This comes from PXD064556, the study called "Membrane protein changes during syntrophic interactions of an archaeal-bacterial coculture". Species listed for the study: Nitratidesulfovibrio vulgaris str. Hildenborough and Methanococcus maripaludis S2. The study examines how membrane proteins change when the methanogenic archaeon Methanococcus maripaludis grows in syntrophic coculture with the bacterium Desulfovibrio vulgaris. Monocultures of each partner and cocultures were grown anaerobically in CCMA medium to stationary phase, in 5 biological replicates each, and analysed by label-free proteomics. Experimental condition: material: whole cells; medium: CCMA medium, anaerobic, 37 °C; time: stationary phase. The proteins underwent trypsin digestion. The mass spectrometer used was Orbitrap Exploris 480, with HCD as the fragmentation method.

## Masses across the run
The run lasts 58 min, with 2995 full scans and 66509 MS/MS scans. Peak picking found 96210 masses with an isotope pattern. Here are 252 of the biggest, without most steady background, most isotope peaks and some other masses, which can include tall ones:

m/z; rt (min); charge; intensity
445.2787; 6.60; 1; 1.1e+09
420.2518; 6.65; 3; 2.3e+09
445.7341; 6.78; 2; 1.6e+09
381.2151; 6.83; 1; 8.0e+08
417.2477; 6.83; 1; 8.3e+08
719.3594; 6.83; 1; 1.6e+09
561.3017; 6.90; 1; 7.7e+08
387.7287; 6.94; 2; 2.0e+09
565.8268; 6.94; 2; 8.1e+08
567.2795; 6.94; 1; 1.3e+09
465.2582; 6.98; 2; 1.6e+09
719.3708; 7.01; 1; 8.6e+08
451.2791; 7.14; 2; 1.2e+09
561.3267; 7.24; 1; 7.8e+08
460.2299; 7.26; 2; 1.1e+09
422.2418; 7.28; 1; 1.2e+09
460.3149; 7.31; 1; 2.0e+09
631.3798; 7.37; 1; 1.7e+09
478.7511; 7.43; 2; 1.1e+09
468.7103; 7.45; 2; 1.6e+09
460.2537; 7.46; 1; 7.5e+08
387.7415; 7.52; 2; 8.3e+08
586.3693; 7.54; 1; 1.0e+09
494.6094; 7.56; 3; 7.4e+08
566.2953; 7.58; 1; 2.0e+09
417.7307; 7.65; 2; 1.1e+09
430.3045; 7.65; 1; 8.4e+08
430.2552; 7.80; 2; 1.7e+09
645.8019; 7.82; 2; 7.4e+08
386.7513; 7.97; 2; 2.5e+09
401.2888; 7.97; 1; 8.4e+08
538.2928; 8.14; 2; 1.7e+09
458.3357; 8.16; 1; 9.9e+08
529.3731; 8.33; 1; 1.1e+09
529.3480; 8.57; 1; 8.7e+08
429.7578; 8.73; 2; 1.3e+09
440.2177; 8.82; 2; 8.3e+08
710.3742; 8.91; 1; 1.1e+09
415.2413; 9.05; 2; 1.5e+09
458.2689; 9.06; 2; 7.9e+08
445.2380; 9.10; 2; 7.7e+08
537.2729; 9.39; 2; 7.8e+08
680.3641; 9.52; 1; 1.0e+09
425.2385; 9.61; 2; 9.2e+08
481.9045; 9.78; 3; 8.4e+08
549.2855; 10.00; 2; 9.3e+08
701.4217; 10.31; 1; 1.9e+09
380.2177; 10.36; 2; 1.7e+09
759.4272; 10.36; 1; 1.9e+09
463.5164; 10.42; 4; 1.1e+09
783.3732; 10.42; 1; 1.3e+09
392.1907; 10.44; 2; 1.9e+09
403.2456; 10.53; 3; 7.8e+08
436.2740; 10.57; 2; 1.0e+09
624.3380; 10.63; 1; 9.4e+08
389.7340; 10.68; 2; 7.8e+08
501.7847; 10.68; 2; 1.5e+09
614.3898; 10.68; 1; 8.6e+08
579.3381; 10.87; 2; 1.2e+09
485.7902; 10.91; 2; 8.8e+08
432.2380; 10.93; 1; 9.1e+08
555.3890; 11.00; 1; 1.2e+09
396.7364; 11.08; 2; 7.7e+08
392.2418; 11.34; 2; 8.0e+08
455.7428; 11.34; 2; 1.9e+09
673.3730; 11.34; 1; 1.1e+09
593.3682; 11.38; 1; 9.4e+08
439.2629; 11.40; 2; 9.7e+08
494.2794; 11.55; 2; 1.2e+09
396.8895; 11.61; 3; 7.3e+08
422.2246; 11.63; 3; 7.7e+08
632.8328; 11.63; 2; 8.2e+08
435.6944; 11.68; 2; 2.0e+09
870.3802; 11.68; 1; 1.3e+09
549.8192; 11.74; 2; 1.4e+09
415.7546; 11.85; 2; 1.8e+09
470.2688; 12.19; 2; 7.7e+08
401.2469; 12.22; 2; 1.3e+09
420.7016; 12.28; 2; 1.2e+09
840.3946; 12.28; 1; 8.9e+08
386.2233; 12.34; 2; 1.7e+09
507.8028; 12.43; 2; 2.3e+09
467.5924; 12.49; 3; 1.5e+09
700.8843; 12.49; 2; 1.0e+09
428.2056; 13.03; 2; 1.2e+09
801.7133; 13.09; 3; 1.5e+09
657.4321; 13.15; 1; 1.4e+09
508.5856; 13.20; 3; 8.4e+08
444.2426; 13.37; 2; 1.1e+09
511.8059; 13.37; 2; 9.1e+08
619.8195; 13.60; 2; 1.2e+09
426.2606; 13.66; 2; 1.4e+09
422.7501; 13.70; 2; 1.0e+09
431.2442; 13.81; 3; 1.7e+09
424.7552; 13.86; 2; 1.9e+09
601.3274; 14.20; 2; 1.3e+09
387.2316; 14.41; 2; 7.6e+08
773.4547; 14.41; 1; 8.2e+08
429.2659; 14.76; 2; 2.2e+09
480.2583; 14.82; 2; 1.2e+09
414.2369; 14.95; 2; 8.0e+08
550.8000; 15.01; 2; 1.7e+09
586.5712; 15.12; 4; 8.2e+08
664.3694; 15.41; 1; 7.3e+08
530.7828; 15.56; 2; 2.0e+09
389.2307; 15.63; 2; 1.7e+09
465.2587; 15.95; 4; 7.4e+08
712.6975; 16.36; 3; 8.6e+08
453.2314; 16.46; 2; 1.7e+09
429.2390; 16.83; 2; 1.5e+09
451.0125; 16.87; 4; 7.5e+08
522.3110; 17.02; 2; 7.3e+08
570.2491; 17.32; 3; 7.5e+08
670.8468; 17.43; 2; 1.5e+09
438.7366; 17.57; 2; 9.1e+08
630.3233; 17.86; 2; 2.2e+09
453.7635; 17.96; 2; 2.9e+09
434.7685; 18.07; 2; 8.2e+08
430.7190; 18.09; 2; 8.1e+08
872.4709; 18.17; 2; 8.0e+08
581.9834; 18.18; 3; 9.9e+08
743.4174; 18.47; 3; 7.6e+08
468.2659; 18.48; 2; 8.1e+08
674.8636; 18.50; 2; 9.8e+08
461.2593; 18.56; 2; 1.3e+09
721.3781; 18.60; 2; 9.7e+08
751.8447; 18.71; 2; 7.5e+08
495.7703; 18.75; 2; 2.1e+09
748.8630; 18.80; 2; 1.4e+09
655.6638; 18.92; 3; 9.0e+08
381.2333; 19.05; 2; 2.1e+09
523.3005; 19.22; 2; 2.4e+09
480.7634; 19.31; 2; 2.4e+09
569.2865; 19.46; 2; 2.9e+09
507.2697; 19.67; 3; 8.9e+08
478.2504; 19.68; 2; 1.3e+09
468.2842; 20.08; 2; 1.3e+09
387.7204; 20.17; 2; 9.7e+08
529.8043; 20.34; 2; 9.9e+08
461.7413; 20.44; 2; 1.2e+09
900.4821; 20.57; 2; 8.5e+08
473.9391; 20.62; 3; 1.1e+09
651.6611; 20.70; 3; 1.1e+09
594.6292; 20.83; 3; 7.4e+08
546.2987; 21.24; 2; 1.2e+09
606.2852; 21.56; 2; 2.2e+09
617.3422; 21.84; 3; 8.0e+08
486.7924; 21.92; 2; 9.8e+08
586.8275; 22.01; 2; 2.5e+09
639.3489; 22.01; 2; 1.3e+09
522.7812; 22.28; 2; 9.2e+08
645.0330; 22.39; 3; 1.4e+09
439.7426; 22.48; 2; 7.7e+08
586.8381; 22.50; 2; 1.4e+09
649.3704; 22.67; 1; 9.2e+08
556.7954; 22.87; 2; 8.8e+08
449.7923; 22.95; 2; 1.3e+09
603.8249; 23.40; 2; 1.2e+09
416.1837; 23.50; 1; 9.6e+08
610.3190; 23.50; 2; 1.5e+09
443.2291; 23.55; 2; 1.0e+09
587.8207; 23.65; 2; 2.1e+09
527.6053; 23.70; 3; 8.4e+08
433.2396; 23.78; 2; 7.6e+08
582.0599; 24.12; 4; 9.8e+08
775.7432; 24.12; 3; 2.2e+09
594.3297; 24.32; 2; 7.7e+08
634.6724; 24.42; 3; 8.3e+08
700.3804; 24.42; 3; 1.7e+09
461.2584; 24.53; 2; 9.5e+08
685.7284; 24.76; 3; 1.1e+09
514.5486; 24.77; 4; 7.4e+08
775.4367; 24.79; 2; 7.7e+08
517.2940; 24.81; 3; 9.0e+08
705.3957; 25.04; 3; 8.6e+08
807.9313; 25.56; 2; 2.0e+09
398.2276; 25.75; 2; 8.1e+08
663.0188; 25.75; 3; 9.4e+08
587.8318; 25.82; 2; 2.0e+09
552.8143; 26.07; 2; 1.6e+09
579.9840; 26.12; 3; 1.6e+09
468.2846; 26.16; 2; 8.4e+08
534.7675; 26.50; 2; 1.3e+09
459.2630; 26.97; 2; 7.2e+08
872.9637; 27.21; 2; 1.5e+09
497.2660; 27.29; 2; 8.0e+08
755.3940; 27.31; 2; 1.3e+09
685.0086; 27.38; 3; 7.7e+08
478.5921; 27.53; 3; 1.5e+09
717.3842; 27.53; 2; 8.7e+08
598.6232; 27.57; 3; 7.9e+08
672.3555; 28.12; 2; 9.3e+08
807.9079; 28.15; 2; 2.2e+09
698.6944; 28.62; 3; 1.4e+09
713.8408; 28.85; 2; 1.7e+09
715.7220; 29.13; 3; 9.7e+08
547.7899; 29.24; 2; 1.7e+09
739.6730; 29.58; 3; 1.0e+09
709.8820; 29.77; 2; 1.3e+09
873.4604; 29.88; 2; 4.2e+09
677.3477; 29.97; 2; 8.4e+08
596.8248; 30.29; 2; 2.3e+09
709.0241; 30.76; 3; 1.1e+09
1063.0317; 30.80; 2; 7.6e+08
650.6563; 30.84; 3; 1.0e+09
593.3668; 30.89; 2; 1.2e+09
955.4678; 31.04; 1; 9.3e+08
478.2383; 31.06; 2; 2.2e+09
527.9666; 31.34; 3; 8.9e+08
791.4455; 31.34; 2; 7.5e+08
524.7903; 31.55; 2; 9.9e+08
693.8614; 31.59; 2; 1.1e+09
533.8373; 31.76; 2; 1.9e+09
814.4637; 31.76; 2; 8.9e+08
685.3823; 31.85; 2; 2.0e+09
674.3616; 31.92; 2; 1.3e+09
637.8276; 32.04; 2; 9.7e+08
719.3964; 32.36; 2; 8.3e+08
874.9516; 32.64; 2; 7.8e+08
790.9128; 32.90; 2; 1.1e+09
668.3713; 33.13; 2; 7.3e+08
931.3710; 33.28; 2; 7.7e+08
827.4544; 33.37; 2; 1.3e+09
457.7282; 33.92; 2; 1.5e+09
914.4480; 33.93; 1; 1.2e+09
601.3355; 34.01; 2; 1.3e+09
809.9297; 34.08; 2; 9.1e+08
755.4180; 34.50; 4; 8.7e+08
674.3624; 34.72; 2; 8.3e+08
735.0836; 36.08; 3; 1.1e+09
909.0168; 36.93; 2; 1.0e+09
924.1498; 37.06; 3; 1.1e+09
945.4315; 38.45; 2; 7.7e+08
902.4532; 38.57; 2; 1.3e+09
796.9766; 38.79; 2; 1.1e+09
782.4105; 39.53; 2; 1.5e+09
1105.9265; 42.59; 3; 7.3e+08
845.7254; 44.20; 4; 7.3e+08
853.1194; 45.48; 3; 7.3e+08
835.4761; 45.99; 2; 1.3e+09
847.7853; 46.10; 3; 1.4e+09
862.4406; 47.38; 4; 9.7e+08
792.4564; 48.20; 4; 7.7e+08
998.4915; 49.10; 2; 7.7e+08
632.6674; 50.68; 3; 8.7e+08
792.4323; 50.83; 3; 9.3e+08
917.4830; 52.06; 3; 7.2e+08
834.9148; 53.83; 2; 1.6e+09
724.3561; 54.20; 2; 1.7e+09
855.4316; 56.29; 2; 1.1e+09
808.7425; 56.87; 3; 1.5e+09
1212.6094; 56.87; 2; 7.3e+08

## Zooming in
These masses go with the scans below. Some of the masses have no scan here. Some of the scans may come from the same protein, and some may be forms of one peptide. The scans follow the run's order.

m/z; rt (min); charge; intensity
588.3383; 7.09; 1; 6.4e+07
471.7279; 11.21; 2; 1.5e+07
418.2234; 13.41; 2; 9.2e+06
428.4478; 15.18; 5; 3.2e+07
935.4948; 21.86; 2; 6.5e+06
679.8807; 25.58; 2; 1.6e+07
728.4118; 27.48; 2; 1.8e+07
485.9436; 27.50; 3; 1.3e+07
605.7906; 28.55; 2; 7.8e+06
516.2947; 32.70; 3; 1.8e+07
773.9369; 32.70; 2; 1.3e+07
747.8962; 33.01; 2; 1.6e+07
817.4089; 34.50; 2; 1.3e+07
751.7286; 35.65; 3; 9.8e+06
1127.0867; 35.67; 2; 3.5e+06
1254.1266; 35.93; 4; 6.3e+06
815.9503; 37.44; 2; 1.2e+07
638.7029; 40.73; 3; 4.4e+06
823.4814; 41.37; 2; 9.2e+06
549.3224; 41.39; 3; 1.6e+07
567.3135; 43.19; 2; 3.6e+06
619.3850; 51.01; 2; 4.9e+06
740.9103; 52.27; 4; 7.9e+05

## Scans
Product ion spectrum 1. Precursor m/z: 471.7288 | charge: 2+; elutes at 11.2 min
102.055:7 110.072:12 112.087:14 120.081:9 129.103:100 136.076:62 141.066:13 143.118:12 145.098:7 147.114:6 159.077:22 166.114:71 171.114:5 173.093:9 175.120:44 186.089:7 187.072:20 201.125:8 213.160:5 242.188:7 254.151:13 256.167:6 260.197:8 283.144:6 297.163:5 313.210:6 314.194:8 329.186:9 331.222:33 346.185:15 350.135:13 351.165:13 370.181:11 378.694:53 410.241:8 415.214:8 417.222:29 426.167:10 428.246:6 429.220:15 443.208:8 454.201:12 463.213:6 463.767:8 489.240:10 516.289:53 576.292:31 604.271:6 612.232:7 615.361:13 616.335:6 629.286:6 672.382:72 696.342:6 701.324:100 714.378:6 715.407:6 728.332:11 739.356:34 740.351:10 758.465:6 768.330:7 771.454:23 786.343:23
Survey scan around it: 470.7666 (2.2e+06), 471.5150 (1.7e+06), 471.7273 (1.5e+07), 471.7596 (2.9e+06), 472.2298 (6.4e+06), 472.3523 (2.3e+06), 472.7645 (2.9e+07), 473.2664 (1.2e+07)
Matched peaks: 175.120 is y1 +R, 331.222 is y2 +R, 297.163 is y4++ +FD, 378.694 is y5++ +Y, 187.072 is b2 +GE, 350.135 is b3 +Y, 612.232 is b5 +FD, 768.330 is b6 +R, 313.210 is y2-H2O, 314.194 is y2-NH3, 429.220 is y3-NH3, 576.292 is y4-NH3, 739.356 is y5-NH3, 370.181 is y5-NH3++, 159.077 is a2, 463.213 is precursor-NH3++, 426.167 is internal YFD, 102.055 is imm E, 112.087 is imm R-NH3, 120.081 is imm F, 136.076 is imm Y
Plausible peptides:
1. GEYFDRR, 0.99
Source protein: Glycogen synthase (glgA, Q729V4, Nitratidesulfovibrio vulgaris)
Probable co-eluting peptide: ATVGVVAGGGR/2 at m/z 472.27, with 173.093 is b2, 346.185 is y4, 417.222 is y5, 516.289 is y6, 615.361 is y7, 672.382 is y8, 771.454 is y9

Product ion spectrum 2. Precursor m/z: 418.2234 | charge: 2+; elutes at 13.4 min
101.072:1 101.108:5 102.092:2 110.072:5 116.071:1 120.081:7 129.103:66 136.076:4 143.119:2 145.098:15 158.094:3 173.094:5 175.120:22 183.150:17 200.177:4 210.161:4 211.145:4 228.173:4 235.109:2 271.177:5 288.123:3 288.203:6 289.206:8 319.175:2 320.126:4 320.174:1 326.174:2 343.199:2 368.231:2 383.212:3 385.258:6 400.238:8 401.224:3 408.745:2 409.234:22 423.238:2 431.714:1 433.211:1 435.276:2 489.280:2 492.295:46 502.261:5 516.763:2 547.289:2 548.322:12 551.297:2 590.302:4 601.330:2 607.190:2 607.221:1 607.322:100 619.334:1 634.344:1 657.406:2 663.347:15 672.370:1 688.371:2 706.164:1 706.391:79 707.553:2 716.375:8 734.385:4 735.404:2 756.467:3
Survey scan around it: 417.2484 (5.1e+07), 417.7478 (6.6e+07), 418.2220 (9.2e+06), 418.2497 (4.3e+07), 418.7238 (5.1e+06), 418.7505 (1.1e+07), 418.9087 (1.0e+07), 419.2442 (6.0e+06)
Matched peaks: 175.120 is y1 +R, 288.203 is y2 +I, 385.258 is y3 +P, 548.322 is y4 +Y, 663.347 is y5 +D, 734.385 is y6 +A, 173.094 is b2 +TA, 288.123 is b3 +D, 158.094 is y1-NH3, 271.177 is y2-NH3, 368.231 is y3-NH3, 716.375 is y6-H2O, 145.098 is a2, 136.076 is imm Y
Plausible peptides:
1. TADYPIR, 0.99
Source protein: Glycogen synthase (glgA, Q729V4, Nitratidesulfovibrio vulgaris)
Probable co-eluting peptide: KVDGFIR/2 at m/z 417.75, with 228.173 is b2, 343.199 is b3, 435.276 is y3, 492.295 is y4, 547.289 is b5, 607.322 is y5, 706.391 is y6

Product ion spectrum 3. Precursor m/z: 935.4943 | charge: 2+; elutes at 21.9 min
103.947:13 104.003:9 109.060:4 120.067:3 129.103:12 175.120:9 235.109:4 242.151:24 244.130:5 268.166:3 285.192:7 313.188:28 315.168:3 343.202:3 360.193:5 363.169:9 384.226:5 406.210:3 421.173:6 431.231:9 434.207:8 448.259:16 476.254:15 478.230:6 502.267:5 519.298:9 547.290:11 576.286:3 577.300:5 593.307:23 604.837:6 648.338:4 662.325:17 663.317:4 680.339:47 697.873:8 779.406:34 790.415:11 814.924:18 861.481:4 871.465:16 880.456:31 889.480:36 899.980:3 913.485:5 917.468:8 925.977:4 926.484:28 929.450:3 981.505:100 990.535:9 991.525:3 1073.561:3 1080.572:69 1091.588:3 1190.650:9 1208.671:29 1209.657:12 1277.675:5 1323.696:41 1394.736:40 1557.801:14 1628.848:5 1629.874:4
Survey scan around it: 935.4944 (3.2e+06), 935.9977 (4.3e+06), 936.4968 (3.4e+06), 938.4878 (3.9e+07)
Matched peaks: 175.120 is y1 +R, 593.307 is y5, 680.339 is y6 +S, 779.406 is y7 +V, 880.456 is y8 +T, 981.505 is y9 +T, 1080.572 is y10 +V, 1208.671 is y11 +K, 604.837 is y11++, 1323.696 is y12 +D, 1394.736 is y13 +A, 697.873 is y13++, 1557.801 is y14 +Y, 1628.848 is y15 +A, 814.924 is y15++, 871.465 is y16++ +I, 899.980 is y17++ +G, 242.151 is b3 +AGI, 313.188 is b4 +A, 476.254 is b5 +Y, 547.290 is b6 +A, 662.325 is b7 +D, 790.415 is b8 +K, 889.480 is b9 +V, 990.535 is b10 +T, 1091.588 is b11 +T, 1190.650 is b12 +V, 1277.675 is b13 +S, 576.286 is y5-NH3, 663.317 is y6-NH3, 1073.561 is b11-H2O, 285.192 is a4, 448.259 is a5, 519.298 is a6, 926.484 is precursor-H2O++, 235.109 is internal AY, 244.130 is internal DK, 315.168 is internal ADK, 343.202 is internal DKV, 421.173 is internal AYAD, 478.230 is internal YADK
Plausible peptides:
1. AGIAYADKVTTVSPSYAR, 0.99
Source protein: Glycogen synthase (glgA, Q729V4, Nitratidesulfovibrio vulgaris)

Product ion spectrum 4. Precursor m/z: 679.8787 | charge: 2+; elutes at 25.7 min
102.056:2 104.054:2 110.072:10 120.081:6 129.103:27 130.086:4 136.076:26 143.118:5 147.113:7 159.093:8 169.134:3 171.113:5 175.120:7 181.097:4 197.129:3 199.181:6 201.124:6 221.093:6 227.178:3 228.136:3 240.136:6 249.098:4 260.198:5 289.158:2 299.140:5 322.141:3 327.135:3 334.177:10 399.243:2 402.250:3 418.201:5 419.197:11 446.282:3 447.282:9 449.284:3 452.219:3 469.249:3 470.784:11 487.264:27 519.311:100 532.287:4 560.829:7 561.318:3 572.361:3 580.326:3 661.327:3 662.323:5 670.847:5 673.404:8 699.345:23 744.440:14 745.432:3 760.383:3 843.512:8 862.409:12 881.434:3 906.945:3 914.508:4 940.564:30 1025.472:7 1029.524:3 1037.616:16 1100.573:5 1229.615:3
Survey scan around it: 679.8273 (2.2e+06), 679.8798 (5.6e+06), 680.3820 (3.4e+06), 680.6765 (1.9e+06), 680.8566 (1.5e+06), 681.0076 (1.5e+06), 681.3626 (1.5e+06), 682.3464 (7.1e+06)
Matched peaks: 175.120 is y1 +R, 402.250 is y4 +GGL, 572.361 is y6 +AV, 673.404 is y7 +T, 744.440 is y8 +A, 843.512 is y9 +V, 940.564 is y10 +P, 470.784 is y10++, 1037.616 is y11 +P, 519.311 is y11++, 221.093 is b2 +YG, 322.141 is b3 +T, 419.197 is b4 +P, 560.829 is y12-H2O++, 561.318 is y12-NH3++, 143.118 is internal VA-CO, 169.134 is internal PV-CO, 171.113 is internal VA, 197.129 is internal PV, 228.136 is internal AVG, 136.076 is imm Y
Plausible peptides:
1. YGTPPVATAVGGLR, 0.99
Source protein: Glycogen synthase (glgA, Q729V4, Nitratidesulfovibrio vulgaris)

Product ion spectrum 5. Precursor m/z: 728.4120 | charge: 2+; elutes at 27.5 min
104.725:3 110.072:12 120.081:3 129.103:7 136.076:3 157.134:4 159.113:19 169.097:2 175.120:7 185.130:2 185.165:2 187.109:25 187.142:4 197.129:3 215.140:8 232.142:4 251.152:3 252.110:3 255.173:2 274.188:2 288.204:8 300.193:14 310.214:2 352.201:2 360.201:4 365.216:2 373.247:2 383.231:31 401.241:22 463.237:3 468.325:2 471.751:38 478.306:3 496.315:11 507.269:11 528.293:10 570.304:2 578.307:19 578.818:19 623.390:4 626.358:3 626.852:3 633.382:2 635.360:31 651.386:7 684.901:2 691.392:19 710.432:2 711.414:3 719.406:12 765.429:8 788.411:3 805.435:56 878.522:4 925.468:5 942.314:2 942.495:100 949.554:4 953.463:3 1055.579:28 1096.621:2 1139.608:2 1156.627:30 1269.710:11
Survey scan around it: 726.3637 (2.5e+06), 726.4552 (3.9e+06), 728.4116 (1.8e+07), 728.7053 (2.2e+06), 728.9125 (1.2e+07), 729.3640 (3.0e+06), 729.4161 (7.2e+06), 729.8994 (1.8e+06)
Matched peaks: 175.120 is y1 +R, 232.142 is y2 +G, 360.201 is y3 +Q, 507.269 is y4 +F, 578.307 is y5 +A, 691.392 is y6 +L, 805.435 is y7 +N, 942.495 is y8 +H, 471.751 is y8++, 1055.579 is y9 +I, 528.293 is y9++, 1156.627 is y10 +T, 578.818 is y10++, 1269.710 is y11 +L, 635.360 is y11++, 684.901 is y12++ +V, 187.109 is b2 +SV, 300.193 is b3 +L, 401.241 is b4 +T, 651.386 is b6 +IH, 765.429 is b7 +N, 878.522 is b8 +L, 949.554 is b9 +A, 1096.621 is b10 +F, 788.411 is y7-NH3, 925.468 is y8-NH3, 463.237 is y8-NH3++, 1139.608 is y10-NH3, 570.304 is y10-NH3++, 626.358 is y11-H2O++, 626.852 is y11-NH3++, 169.097 is b2-H2O, 383.231 is b4-H2O, 496.315 is b5-H2O, 159.113 is a2, 373.247 is a4, 623.390 is a6, 719.406 is precursor-H2O++, 157.134 is internal LA-CO, 185.130 is internal LA, 197.129 is internal LT-H2O, 215.140 is internal LT, 251.152 is internal IH, 252.110 is internal HN, 352.201 is internal TIH, 110.072 is imm H, 120.081 is imm F
Plausible peptides:
1. SVLTIHNLAFQGR, 0.99
Source protein: Glycogen synthase (glgA, Q729V4, Nitratidesulfovibrio vulgaris)

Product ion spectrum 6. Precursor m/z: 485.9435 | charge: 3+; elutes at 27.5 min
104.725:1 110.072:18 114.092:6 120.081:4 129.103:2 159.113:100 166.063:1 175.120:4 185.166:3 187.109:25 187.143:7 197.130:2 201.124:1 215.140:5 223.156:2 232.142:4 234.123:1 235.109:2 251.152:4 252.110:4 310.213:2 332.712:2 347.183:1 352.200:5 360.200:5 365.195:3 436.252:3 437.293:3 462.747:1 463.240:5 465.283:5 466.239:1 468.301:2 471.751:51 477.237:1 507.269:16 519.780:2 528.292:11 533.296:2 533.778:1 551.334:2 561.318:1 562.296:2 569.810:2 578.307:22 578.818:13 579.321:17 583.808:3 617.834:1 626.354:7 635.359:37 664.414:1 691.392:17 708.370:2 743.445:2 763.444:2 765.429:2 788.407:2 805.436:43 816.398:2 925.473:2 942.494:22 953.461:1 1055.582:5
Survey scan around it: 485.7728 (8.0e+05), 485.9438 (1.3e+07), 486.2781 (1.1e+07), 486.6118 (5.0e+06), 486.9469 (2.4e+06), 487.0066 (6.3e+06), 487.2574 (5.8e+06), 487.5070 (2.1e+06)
Same neutral mass as scan 5, at another charge and at about the same time. Shared peaks include that scan's y6, y7, y8, y8++, y9, y9++, y10++ and y11++.
Matched peaks: 175.120 is y1 +R, 232.142 is y2 +G, 360.200 is y3 +Q, 507.269 is y4 +F, 578.307 is y5 +A, 691.392 is y6 +L, 805.436 is y7 +N, 942.494 is y8 +H, 471.751 is y8++, 1055.582 is y9 +I, 528.292 is y9++, 578.818 is y10++ +T, 635.359 is y11++ +L, 187.109 is b2 +SV, 765.429 is b7, 788.407 is y7-NH3, 925.473 is y8-NH3, 463.240 is y8-NH3++, 519.780 is y9-NH3++, 569.810 is y10-H2O++, 626.354 is y11-H2O++, 159.113 is a2, 187.143 is internal LT-CO, 197.130 is internal LT-H2O, 215.140 is internal LT, 223.156 is internal IH-CO, 251.152 is internal IH, 252.110 is internal HN, 352.200 is internal TIH, 365.195 is internal IHN, 465.283 is internal LTIH, 110.072 is imm H, 120.081 is imm F, 579.321 is y10++ M+1
Plausible peptides:
1. SVLTIHNLAFQGR, 0.99
Source protein: Glycogen synthase (glgA, Q729V4, Nitratidesulfovibrio vulgaris)

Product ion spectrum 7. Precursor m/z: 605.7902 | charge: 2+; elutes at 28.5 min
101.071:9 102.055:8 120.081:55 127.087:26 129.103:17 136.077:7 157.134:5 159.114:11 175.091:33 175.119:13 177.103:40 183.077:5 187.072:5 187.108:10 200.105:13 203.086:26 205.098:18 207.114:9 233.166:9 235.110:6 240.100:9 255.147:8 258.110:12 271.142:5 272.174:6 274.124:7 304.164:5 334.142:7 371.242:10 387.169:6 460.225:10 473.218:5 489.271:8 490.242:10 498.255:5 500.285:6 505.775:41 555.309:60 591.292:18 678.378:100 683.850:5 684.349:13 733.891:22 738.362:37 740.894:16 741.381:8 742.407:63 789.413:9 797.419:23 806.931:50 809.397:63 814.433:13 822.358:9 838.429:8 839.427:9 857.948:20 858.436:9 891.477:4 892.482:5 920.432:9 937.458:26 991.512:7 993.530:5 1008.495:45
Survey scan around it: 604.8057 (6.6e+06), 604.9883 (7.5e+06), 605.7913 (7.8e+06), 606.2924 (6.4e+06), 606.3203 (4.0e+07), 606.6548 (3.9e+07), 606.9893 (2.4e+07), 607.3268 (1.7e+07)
Matched peaks: 175.119 is y1 +R, 304.164 is y2 +E, 490.242 is y3 +W, 591.292 is y4 +T, 738.362 is y5 +F, 809.397 is y6 +A, 937.458 is y7 +Q, 1008.495 is y8 +A, 203.086 is b2 +AM, 274.124 is b3 +A, 473.218 is b5 +QA, 920.432 is y7-NH3, 460.225 is y7-H2O++, 175.091 is a2, 271.142 is internal AQA, 101.071 is imm Q, 102.055 is imm E, 120.081 is imm F
Plausible peptides:
1. AMAQAFTWER, 0.99
Source protein: Glycogen synthase (glgA, Q729V4, Nitratidesulfovibrio vulgaris)
Probable co-eluting peptide: GFEQFVVGRPAEEVPR/3 at m/z 606.32, with 205.098 is b2, 272.174 is y2, 334.142 is b3, 371.242 is y3, 500.285 is y4, 797.419 is y7

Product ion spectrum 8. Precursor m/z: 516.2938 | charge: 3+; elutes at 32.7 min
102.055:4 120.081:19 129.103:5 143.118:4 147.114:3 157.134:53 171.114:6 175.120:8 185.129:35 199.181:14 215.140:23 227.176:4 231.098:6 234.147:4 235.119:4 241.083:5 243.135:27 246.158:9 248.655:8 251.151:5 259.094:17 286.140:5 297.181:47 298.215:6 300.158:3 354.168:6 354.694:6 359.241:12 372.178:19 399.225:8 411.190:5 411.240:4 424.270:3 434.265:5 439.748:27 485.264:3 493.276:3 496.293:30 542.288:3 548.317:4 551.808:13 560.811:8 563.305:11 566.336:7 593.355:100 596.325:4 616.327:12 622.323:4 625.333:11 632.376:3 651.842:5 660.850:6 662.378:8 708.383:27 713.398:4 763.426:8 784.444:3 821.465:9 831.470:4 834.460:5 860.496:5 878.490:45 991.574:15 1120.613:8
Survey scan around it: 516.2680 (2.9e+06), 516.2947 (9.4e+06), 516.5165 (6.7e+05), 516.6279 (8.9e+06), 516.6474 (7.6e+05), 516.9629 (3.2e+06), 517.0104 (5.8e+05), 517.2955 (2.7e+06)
Matched peaks: 175.120 is y1 +R, 246.158 is y2 +A, 359.241 is y3 +L, 248.655 is y4++ +H, 593.355 is y5 +P, 297.181 is y5++, 708.383 is y6 +D, 354.694 is y6++, 821.465 is y7 +L, 411.240 is y7++, 878.490 is y8 +G, 439.748 is y8++, 991.574 is y9 +L, 1120.613 is y10 +E, 560.811 is y10++, 625.333 is y11++ +E, 185.129 is b2 +AL, 298.215 is b3 +I, 551.808 is y10-H2O++, 616.327 is y11-H2O++, 157.134 is a2, 143.118 is internal LG-CO, 171.114 is internal LG, 199.181 is internal LI-CO, 215.140 is internal IE-CO, 227.176 is internal LI, 231.098 is internal EE-CO, 235.119 is internal PH, 241.083 is internal EE-H2O, 243.135 is internal IE, 251.151 is internal HL, 259.094 is internal EE, 286.140 is internal GLD, 300.158 is internal ELG, 354.168 is internal IEE-H2O, 372.178 is internal IEE, 399.225 is internal LGLD, 485.264 is internal LIEE, 102.055 is imm E
Plausible peptides:
1. ALIEELGLDPHLAR, 0.99
Source protein: Glycogen synthase (glgA, Q729V4, Nitratidesulfovibrio vulgaris)

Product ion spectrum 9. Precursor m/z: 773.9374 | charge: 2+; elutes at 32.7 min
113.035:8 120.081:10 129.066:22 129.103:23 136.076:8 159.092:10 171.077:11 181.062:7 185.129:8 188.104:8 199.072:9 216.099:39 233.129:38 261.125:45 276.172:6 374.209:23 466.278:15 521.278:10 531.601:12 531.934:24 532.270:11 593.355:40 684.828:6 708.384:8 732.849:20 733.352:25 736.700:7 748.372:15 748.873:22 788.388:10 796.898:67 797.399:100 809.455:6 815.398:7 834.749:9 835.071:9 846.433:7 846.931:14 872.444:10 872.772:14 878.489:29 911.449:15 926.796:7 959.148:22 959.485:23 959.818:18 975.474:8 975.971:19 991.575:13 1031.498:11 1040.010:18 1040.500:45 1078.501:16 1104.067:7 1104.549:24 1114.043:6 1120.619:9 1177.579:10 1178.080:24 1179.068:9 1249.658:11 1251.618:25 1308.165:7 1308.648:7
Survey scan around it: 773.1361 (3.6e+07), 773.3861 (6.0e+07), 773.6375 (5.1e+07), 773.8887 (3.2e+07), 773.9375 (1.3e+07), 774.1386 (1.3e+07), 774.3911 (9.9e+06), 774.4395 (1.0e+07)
The same neutral mass as scan 8, at another charge and at about the same time. Recurring here: that scan's b2, y5, y6, y8, y9 and y10.
Matched peaks: 593.355 is y5, 708.384 is y6 +D, 878.489 is y8 +GL, 991.575 is y9 +L, 1120.619 is y10 +E, 1249.658 is y11 +E, 185.129 is b2 +AL
Plausible peptides:
1. ALIEELGLDPHLAR, 0.90
Source protein: Glycogen synthase (glgA, Q729V4, Nitratidesulfovibrio vulgaris)

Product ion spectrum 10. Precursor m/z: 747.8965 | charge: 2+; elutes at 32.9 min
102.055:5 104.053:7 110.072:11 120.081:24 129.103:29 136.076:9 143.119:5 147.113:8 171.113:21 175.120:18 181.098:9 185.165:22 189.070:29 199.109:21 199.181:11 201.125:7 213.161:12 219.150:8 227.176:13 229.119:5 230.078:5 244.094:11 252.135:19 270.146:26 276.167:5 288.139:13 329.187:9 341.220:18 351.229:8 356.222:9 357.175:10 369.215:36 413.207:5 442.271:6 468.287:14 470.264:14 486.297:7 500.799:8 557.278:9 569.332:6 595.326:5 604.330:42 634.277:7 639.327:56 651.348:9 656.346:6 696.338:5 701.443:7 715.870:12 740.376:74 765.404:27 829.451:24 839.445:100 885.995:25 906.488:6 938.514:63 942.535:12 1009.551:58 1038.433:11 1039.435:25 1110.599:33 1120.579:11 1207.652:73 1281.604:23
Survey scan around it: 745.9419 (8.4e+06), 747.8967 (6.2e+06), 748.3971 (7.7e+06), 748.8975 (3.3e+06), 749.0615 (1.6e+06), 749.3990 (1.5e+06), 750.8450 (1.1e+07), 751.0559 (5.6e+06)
Matched peaks: 175.120 is y1 +R, 639.327 is y5, 740.376 is y6 +T, 839.445 is y7 +V, 938.514 is y8 +V, 1009.551 is y9 +A, 1110.599 is y10 +T, 1207.652 is y11 +P, 604.330 is y11++, 189.070 is b2 +MG, 288.139 is b3 +V, 557.278 is b6 +PTA, 656.346 is b7 +V, 595.326 is y11-H2O++, 143.119 is internal AV-CO, 171.113 is internal AV, 181.098 is internal PT-H2O, 199.109 is internal PT, 201.125 is internal VT, 252.135 is internal PTA-H2O, 270.146 is internal PTA, 369.215 is internal VPTA, 468.287 is internal PTAVV, 569.332 is internal PTAVVT, 104.053 is imm M, 120.081 is imm F, 136.076 is imm Y
Plausible peptides:
1. MGVPTAVVTPFYGR, 0.99
Source protein: Glycogen synthase (glgA, Q729V4, Nitratidesulfovibrio vulgaris)

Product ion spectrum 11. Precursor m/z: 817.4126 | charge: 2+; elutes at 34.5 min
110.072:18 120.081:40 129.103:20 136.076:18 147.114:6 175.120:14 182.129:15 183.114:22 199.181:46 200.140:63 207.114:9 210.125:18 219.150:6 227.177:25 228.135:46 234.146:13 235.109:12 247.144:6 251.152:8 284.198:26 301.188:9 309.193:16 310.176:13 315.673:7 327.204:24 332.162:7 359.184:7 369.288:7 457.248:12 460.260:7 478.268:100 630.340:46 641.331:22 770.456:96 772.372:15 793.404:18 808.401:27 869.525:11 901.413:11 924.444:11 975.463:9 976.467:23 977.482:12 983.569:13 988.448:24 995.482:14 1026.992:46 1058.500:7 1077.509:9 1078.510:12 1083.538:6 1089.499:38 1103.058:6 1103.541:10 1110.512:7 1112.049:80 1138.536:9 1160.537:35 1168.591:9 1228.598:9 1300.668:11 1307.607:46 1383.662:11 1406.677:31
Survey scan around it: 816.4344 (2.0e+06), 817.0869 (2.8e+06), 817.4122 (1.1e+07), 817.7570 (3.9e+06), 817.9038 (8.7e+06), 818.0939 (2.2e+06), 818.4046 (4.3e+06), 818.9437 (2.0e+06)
Matched peaks: 147.114 is y1 +K, 234.146 is y2 +S, 478.268 is y4 +PF, 641.331 is y5 +Y, 772.372 is y6 +M, 901.413 is y7 +E, 988.448 is y8 +S, 1089.499 is y9 +T, 1160.537 is y10 +A, 1307.607 is y11 +F, 1406.677 is y12 +V, 228.135 is b2 +QV, 327.204 is b3 +V, 129.103 is y1-H2O, 460.260 is y4-H2O, 210.125 is b2-H2O, 309.193 is b3-H2O, 310.176 is b3-NH3, 457.248 is b4-NH3, 975.463 is b9-H2O, 1138.536 is b10-H2O, 200.140 is a2, 808.401 is precursor-H2O++, 207.114 is internal FS-CO, 219.150 is internal VF-CO, 235.109 is internal FS, 247.144 is internal VF, 332.162 is internal PFS, 120.081 is imm F, 136.076 is imm Y
Plausible peptides:
1. QVVFATSEMYPFSK, 0.90
Source protein: Glycogen synthase (glgA, Q729V4, Nitratidesulfovibrio vulgaris)
Probable co-eluting peptide: LLGLTGTRPMIGEDAM[Oxidation]YPVGWR/3 at m/z 817.09, with 175.120 is y1, 227.177 is b2, 284.198 is b3, 924.444 is y7, 995.482 is y8, 1110.512 is y9

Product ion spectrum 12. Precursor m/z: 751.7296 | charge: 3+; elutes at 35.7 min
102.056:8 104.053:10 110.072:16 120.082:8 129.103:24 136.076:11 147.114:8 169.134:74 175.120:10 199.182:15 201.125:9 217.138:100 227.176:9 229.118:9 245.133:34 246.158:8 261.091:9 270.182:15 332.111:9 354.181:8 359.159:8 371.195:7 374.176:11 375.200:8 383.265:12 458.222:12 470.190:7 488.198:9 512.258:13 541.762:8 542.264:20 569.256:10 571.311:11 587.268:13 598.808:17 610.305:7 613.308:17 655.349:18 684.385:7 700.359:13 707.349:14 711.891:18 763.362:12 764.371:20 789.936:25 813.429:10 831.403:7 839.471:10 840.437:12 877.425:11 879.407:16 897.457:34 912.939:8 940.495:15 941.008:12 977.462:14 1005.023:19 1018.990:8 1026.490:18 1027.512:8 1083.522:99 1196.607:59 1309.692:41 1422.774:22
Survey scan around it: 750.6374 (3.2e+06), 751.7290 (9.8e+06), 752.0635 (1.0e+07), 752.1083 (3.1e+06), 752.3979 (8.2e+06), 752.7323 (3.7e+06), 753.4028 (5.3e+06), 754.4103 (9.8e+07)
Matched peaks: 175.120 is y1 +R, 246.158 is y2 +A, 375.200 is y3 +E, 512.258 is y4 +H, 613.308 is y5 +T, 840.437 is y7 +NL, 897.457 is y8 +G, 1083.522 is y10 +GE, 542.264 is y10++, 1196.607 is y11 +L, 598.808 is y11++, 1309.692 is y12 +I, 655.349 is y12++, 1422.774 is y13 +I, 711.891 is y13++, 789.936 is y15++ +GV, 839.471 is y16++ +V, 940.495 is y18++ +SD, 1005.023 is y19++ +E, 245.133 is b2 +LM, 374.176 is b3 +E, 831.403 is b8, 217.138 is a2, 199.182 is internal II-CO, 227.176 is internal II, 261.091 is internal ME, 270.182 is internal GVI, 332.111 is internal ESD, 359.159 is internal SDVG, 371.195 is internal DVGV, 383.265 is internal GVII, 102.056 is imm E, 104.053 is imm M, 110.072 is imm H
Plausible peptides:
1. LMESDVGVIILGEGNLTHEAR, 0.99
Source protein: Glycogen synthase (glgA, Q729V4, Nitratidesulfovibrio vulgaris)
Probable co-eluting peptide: IDENIFRQEGWHIDAETADGPWNYK/4 at m/z 751.86, with 147.114 is y1, 229.118 is b2, 610.305 is y4, 707.349 is y5, 764.371 is y6, 879.407 is y7

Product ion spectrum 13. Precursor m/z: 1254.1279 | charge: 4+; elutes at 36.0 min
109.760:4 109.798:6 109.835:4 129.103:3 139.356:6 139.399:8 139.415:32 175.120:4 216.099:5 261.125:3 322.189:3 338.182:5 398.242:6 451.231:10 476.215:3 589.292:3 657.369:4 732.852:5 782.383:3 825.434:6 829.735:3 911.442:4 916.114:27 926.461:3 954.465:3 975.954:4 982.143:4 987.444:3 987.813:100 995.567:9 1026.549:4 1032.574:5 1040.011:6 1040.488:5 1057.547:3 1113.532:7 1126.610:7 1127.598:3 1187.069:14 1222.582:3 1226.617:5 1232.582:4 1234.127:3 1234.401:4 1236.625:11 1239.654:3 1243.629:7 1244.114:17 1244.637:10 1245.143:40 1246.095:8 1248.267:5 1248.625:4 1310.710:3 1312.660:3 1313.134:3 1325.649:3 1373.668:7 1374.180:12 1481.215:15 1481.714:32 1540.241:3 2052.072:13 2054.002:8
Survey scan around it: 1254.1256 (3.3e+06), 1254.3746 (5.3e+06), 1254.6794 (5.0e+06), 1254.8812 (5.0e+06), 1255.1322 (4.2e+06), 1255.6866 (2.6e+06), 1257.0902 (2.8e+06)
Matched peaks: 175.120 is y1 +R, 1373.668 is y21++, 916.114 is y21+++, 1481.714 is y23++ +SE, 1226.617 is y29+++, 2052.072 is b16, 1026.549 is b16++, 2054.002 is b33-NH3++, 1374.180 is y21++ M+1
Plausible peptides:
1. RPLPWREHYTPYGVWISEIMLQQTQMERGVDYYLRWMER, 0.60
2. something unlisted, 0.40
Source protein: Adenine DNA glycosylase (mutY, Q72FD2, Nitratidesulfovibrio vulgaris), if the peptide is right

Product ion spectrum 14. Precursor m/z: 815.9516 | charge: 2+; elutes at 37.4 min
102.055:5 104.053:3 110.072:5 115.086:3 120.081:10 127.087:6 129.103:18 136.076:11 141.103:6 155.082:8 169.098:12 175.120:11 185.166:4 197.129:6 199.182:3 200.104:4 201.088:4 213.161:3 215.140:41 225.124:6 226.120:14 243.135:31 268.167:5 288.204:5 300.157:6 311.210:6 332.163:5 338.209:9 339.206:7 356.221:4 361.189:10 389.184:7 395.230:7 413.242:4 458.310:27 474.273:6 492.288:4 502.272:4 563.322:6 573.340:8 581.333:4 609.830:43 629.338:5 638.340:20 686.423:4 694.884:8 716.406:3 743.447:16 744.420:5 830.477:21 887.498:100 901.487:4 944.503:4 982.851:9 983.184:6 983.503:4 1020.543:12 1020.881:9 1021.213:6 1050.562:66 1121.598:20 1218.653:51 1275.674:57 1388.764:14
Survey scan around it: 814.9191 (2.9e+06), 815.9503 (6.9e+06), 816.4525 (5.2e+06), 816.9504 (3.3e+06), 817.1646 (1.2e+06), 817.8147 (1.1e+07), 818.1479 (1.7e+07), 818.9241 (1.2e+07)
Matched peaks: 175.120 is y1 +R, 288.204 is y2 +L, 458.310 is y4 +GI, 573.340 is y5 +D, 686.423 is y6 +L, 743.447 is y7 +G, 830.477 is y8 +S, 887.498 is y9 +G, 1050.562 is y10 +Y, 1121.598 is y11 +A, 1218.653 is y12 +P, 609.830 is y12++, 1275.674 is y13 +G, 638.340 is y13++, 1388.764 is y14 +L, 694.884 is y14++, 243.135 is b2 +EI, 356.221 is b3 +L, 413.242 is b4 +G, 581.333 is b6 +PA, 629.338 is y13-H2O++, 225.124 is b2-H2O, 338.209 is b3-H2O, 395.230 is b4-H2O, 492.288 is b5-H2O, 563.322 is b6-H2O, 102.055 is a1, 215.140 is a2, 127.087 is internal GP-CO, 141.103 is internal PA-CO, 155.082 is internal GP, 169.098 is internal PA, 226.120 is internal GPA, 268.167 is internal LGP, 332.163 is internal PAY, 339.206 is internal LGPA, 389.184 is internal GPAY, 136.076 is imm Y
Plausible peptides:
1. EILGPAYGSGLDGILR, 0.99
Source protein: Glycogen synthase (glgA, Q729V4, Nitratidesulfovibrio vulgaris)

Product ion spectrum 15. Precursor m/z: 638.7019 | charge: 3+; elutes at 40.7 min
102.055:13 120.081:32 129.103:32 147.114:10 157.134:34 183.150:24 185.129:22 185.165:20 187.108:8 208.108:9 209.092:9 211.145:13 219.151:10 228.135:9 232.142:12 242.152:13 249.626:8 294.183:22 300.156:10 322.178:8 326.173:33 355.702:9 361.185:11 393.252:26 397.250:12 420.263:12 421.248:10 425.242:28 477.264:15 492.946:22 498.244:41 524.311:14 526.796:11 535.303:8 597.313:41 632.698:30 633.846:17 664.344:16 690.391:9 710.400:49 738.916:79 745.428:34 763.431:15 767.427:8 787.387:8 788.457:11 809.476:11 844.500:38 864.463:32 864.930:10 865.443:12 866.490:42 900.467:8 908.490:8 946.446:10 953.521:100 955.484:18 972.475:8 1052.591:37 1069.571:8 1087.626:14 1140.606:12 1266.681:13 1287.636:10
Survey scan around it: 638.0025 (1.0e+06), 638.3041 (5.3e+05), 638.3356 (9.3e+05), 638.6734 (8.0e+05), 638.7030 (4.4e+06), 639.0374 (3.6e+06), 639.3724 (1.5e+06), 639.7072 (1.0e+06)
Matched peaks: 232.142 is y2 +GR, 361.185 is y3 +E, 498.244 is y4 +H, 249.626 is y4++, 597.313 is y5 +V, 710.400 is y6 +L, 355.702 is y6++, 866.490 is y8 +GV, 953.521 is y9 +S, 477.264 is y9++, 1052.591 is y10 +V, 526.796 is y10++, 1266.681 is y12 +DV, 633.846 is y12++, 690.391 is y13++ +L, 738.916 is y14++ +P, 788.457 is y15++ +V, 208.108 is b2-H2O, 209.092 is b2-NH3, 322.178 is b3-NH3, 420.263 is b4-H2O, 421.248 is b4-NH3, 745.428 is b7-H2O, 844.500 is b8-H2O, 1087.626 is b11-H2O, 632.698 is precursor-H2O+++, 183.150 is internal PI-CO, 187.108 is internal VS, 211.145 is internal PI, 326.173 is internal PLD, 425.242 is internal VPLD, 524.311 is internal PLDVV, 102.055 is imm E
Plausible peptides:
1. QPIVPLDVVSGVLVHEGR, 0.99
Source protein: Adenine DNA glycosylase (mutY, Q72FD2, Nitratidesulfovibrio vulgaris)

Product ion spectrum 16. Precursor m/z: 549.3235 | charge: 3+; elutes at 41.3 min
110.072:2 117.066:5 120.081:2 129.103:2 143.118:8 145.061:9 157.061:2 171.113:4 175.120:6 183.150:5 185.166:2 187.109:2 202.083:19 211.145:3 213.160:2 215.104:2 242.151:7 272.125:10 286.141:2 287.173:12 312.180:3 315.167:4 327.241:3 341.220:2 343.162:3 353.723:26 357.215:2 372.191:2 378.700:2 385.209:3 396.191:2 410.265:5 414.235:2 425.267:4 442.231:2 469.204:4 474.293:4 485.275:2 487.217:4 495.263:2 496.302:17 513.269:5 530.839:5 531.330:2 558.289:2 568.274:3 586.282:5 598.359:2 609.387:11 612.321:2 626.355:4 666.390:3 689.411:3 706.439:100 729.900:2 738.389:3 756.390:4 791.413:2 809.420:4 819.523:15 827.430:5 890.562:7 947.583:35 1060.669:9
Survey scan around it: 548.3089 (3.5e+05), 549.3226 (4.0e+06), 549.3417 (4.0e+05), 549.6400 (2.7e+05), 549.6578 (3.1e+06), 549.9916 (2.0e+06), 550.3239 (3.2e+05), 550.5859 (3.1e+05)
Matched peaks: 175.120 is y1 +R, 312.180 is y2 +H, 425.267 is y3 +L, 496.302 is y4 +A, 609.387 is y5 +L, 706.439 is y6 +P, 353.723 is y6++, 819.523 is y7 +L, 410.265 is y7++, 890.562 is y8 +A, 947.583 is y9 +G, 474.293 is y9++, 1060.669 is y10 +L, 530.839 is y10++, 145.061 is b2 +SG, 202.083 is b3 +G, 315.167 is b4 +L, 372.191 is b5 +G, 487.217 is b6 +D, 586.282 is b7 +V, 756.390 is b9 +LG, 827.430 is b10 +A, 689.411 is y6-NH3, 469.204 is b6-H2O, 568.274 is b7-H2O, 809.420 is b10-H2O, 117.066 is a2, 287.173 is a4, 558.289 is a7, 143.118 is internal GL-CO, 171.113 is internal GL, 183.150 is internal LP-CO, 185.166 is internal VL-CO, 187.109 is internal DV-CO, 211.145 is internal LP, 213.160 is internal VL, 215.104 is internal DV, 242.151 is internal LGA, 272.125 is internal GDV, 286.141 is internal LGD, 341.220 is internal VLGA, 343.162 is internal GLGD, 385.209 is internal LGDV, 110.072 is imm H
Plausible peptides:
1. SGGLGDVLGALPLALHR, 0.99
Source protein: Glycogen synthase (glgA, Q729V4, Nitratidesulfovibrio vulgaris)

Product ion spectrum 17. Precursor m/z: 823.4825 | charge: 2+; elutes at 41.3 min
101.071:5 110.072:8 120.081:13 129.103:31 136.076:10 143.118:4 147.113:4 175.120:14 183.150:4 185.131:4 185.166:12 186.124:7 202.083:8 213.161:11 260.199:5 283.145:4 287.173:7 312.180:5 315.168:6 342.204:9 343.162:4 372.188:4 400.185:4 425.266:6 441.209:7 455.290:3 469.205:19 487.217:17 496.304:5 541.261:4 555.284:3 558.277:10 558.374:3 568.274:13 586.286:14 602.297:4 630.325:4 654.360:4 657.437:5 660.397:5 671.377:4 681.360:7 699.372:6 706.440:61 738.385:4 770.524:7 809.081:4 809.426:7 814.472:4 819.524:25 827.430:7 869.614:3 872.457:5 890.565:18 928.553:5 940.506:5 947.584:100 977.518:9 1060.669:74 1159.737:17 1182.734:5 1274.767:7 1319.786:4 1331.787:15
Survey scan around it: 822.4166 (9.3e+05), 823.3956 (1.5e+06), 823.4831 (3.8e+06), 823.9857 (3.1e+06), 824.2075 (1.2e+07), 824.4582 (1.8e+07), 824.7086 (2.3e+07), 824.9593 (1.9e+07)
Same neutral mass as scan 16, at another charge and at about the same time. Recurring here: scan 16's y2, y3, y4, y6, y7, y8, y9 and y10.
Matched peaks: 175.120 is y1 +R, 312.180 is y2 +H, 425.266 is y3 +L, 496.304 is y4 +A, 706.440 is y6 +PL, 819.524 is y7 +L, 890.565 is y8 +A, 947.584 is y9 +G, 1060.669 is y10 +L, 1159.737 is y11 +V, 1274.767 is y12 +D, 1331.787 is y13 +G, 202.083 is b3 +SGG, 315.168 is b4 +L, 372.188 is b5 +G, 487.217 is b6 +D, 586.286 is b7 +V, 699.372 is b8 +L, 827.430 is b10 +GA, 940.506 is b11 +L, 469.205 is b6-H2O, 568.274 is b7-H2O, 681.360 is b8-H2O, 738.385 is b9-H2O, 809.426 is b10-H2O, 287.173 is a4, 671.377 is a8, 814.472 is precursor-H2O++, 185.131 is internal AL, 185.166 is internal VL-CO, 213.161 is internal VL, 343.162 is internal GLGD, 110.072 is imm H
Plausible peptides:
1. SGGLGDVLGALPLALHR, 0.99
Source protein: Glycogen synthase (glgA, Q729V4, Nitratidesulfovibrio vulgaris)

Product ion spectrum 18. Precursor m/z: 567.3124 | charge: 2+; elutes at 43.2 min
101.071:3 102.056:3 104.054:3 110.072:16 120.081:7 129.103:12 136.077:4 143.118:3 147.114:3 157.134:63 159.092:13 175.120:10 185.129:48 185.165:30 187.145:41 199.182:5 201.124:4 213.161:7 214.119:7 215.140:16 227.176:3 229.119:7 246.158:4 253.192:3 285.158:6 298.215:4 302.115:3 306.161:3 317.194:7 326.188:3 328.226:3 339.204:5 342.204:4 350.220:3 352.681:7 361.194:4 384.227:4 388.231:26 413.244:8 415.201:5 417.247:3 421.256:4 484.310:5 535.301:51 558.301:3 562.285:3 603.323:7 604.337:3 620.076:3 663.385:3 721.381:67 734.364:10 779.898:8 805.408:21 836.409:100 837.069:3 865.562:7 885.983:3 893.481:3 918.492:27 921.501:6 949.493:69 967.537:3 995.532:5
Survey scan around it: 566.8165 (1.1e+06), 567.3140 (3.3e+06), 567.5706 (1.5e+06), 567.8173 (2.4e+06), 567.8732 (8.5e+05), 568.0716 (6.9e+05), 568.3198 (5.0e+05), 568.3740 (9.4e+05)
Matched peaks: 175.120 is y1 +R, 246.158 is y2 +A, 317.194 is y3 +A, 388.231 is y4 +A, 535.301 is y5 +F, 721.381 is y6 +W, 361.194 is y6++, 836.409 is y7 +D, 949.493 is y8 +L, 185.129 is b2 +AL, 298.215 is b3 +L, 413.244 is b4 +D, 352.681 is y6-NH3++, 157.134 is a2, 558.301 is precursor-H2O++, 199.182 is internal LL-CO, 201.124 is internal LD-CO, 214.119 is internal AAA, 227.176 is internal LL, 229.119 is internal LD, 302.115 is internal DW, 342.204 is internal LLD, 415.201 is internal LDW, 120.081 is imm F, 159.092 is imm W
Plausible peptides:
1. ALLDWFAAAR, 0.99
Source protein: Adenine DNA glycosylase (mutY, Q72FD2, Nitratidesulfovibrio vulgaris)

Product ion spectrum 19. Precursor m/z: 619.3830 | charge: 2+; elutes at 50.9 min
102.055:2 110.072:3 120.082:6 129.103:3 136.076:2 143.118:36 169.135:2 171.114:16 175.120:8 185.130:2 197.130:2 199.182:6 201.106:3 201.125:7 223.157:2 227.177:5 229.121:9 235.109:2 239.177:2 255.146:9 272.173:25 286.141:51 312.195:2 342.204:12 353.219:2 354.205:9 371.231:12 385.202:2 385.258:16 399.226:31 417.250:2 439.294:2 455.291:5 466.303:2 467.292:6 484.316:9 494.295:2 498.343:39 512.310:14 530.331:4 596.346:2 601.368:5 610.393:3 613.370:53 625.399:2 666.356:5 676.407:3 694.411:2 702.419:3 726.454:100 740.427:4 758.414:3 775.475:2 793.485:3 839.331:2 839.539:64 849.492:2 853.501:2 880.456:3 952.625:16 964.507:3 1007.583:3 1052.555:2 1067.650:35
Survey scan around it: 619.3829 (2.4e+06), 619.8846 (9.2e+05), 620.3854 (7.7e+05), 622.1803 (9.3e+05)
Matched peaks: 175.120 is y1 +R, 272.173 is y2 +P, 385.258 is y3 +L, 498.343 is y4 +I, 613.370 is y5 +D, 726.454 is y6 +L, 839.539 is y7 +L, 952.625 is y8 +L, 1067.650 is y9 +D, 171.114 is b2 +GI, 286.141 is b3 +D, 399.226 is b4 +L, 512.310 is b5 +L, 625.399 is b6 +L, 740.427 is b7 +D, 853.501 is b8 +I, 255.146 is y2-NH3, 596.346 is y5-NH3, 494.295 is b5-H2O, 143.118 is a2, 371.231 is a4, 484.316 is a5, 199.182 is internal LL-CO, 201.125 is internal ID-CO, 227.177 is internal LL, 229.121 is internal ID, 342.204 is internal IDL, 455.291 is internal IDLL
Plausible peptides:
1. GIDLLLDILPR, 0.99
Source protein: Glycogen synthase (glgA, Q729V4, Nitratidesulfovibrio vulgaris)
Probable co-eluting peptide: VPIPTVSVVDFTAILER/3 at m/z 619.36, with 197.130 is b2, 417.250 is y3, 530.331 is y4, 601.368 is y5, 702.419 is y6, 793.485 is b8, 849.492 is y7, 1007.583 is b10

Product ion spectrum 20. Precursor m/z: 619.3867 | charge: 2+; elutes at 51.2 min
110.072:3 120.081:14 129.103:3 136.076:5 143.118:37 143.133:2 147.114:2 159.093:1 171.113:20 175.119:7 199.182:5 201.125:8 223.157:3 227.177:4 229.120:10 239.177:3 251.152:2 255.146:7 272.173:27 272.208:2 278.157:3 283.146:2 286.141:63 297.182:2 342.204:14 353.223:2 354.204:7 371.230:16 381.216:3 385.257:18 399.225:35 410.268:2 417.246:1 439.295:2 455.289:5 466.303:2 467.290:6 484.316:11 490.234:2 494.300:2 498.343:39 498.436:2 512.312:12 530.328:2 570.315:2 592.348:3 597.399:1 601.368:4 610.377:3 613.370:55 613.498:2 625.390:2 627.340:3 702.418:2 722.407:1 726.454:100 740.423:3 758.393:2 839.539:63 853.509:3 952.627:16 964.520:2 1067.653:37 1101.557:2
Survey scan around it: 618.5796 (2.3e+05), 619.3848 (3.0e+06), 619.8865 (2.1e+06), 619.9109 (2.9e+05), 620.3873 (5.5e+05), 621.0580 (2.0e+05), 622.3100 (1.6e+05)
Same precursor as scan 19 and at about the same time. Shared peaks include that scan's y2, y3, y4, y5, y6, y7, y8 and y9.
Matched peaks: 175.119 is y1 +R, 272.173 is y2 +P, 385.257 is y3 +L, 498.343 is y4 +I, 613.370 is y5 +D, 726.454 is y6 +L, 839.539 is y7 +L, 952.627 is y8 +L, 1067.653 is y9 +D, 171.113 is b2 +GI, 286.141 is b3 +D, 399.225 is b4 +L, 512.312 is b5 +L, 625.390 is b6 +L, 740.423 is b7 +D, 853.509 is b8 +I, 255.146 is y2-NH3, 381.216 is b4-H2O, 494.300 is b5-H2O, 722.407 is b7-H2O, 143.118 is a2, 371.230 is a4, 484.316 is a5, 597.399 is a6, 610.377 is precursor-H2O++, 199.182 is internal LL-CO, 201.125 is internal ID-CO, 227.177 is internal LL, 229.120 is internal ID, 342.204 is internal IDL, 455.289 is internal IDLL
Plausible peptides:
1. GIDLLLDILPR, 0.99
Source protein: Glycogen synthase (glgA, Q729V4, Nitratidesulfovibrio vulgaris)
Probable co-eluting peptide: VPIPTVSVVDFTAILER/3 at m/z 619.36, with 417.246 is y3, 530.328 is y4, 601.368 is y5, 702.418 is y6, 964.520 is y8

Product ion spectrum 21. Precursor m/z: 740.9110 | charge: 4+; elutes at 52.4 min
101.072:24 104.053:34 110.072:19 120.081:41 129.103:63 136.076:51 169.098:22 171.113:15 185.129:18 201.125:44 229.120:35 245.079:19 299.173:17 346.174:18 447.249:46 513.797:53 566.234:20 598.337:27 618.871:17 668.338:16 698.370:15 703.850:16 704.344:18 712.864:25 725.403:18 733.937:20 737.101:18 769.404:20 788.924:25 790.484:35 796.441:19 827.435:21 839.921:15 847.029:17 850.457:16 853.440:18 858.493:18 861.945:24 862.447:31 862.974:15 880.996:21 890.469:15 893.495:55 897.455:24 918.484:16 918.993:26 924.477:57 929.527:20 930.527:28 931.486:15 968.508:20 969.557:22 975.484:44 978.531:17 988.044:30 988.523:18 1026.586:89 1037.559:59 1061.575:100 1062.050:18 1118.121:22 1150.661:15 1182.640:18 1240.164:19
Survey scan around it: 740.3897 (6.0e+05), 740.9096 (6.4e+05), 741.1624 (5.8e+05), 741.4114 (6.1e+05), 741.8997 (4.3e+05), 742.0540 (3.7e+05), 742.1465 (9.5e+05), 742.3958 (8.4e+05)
Matched peaks: 598.337 is y4, 858.493 is y6 +FL, 929.527 is y7 +A, 1026.586 is y8 +P, 513.797 is y8++, 862.974 is y14++, 171.113 is b2 +LG, 299.173 is b3 +Q, 861.945 is b16++, 918.484 is b17++ +L, 853.440 is b16-NH3++, 101.072 is imm Q, 110.072 is imm H, 120.081 is imm F, 136.076 is imm Y, 862.447 is b16++ M+1, 918.993 is b17++ M+1
Plausible peptides:
1. LGQPPAVLHAHDWQTALVPAFLYFLR, 0.90
Source protein: Glycogen synthase (glgA, Q729V4, Nitratidesulfovibrio vulgaris)

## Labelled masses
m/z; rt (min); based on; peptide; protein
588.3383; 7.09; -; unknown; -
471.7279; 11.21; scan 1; GEYFDRR; glgA
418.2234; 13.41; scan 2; TADYPIR; glgA
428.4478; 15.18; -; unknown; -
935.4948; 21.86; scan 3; AGIAYADKVTTVSPSYAR; glgA
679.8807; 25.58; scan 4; YGTPPVATAVGGLR; glgA
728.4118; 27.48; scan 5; SVLTIHNLAFQGR; glgA
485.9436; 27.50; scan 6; SVLTIHNLAFQGR; glgA
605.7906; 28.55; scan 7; AMAQAFTWER; glgA
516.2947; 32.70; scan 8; ALIEELGLDPHLAR; glgA
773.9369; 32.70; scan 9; ALIEELGLDPHLAR; glgA
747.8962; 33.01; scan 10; MGVPTAVVTPFYGR; glgA
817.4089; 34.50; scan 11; QVVFATSEMYPFSK; glgA
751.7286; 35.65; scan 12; LMESDVGVIILGEGNLTHEAR; glgA
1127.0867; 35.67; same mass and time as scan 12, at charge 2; LMESDVGVIILGEGNLTHEAR; glgA
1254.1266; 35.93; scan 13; RPLPWREHYTPYGVWISEIMLQQTQMERGVDYYLRWMER (uncertain); mutY, if the peptide is right
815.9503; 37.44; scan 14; EILGPAYGSGLDGILR; glgA
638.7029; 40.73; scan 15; QPIVPLDVVSGVLVHEGR; mutY
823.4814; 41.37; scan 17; SGGLGDVLGALPLALHR; glgA
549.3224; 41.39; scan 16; SGGLGDVLGALPLALHR; glgA
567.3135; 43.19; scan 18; ALLDWFAAAR; mutY
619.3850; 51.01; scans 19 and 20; GIDLLLDILPR; glgA
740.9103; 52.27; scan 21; LGQPPAVLHAHDWQTALVPAFLYFLR; glgA

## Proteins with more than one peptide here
- Scans 1, 2, 3, 4, 5, 6, 7, 8, 9, 10, 11, 12, 14, 16, 17, 19, 20 and 21: 14 peptides of Glycogen synthase (glgA, Q729V4, Nitratidesulfovibrio vulgaris). These scans cover residues 4-48, 51-57, 92-98, 129-154, 165-177, 209-242, 286-299, 314-345, 397-410 and 459-468 of its 489 residues.
- Scans 15 and 18: 2 peptides of Adenine DNA glycosylase (mutY, Q72FD2, Nitratidesulfovibrio vulgaris). These scans cover residues 16-25 and 231-248 of its 373 residues. Scan 13 may belong here too.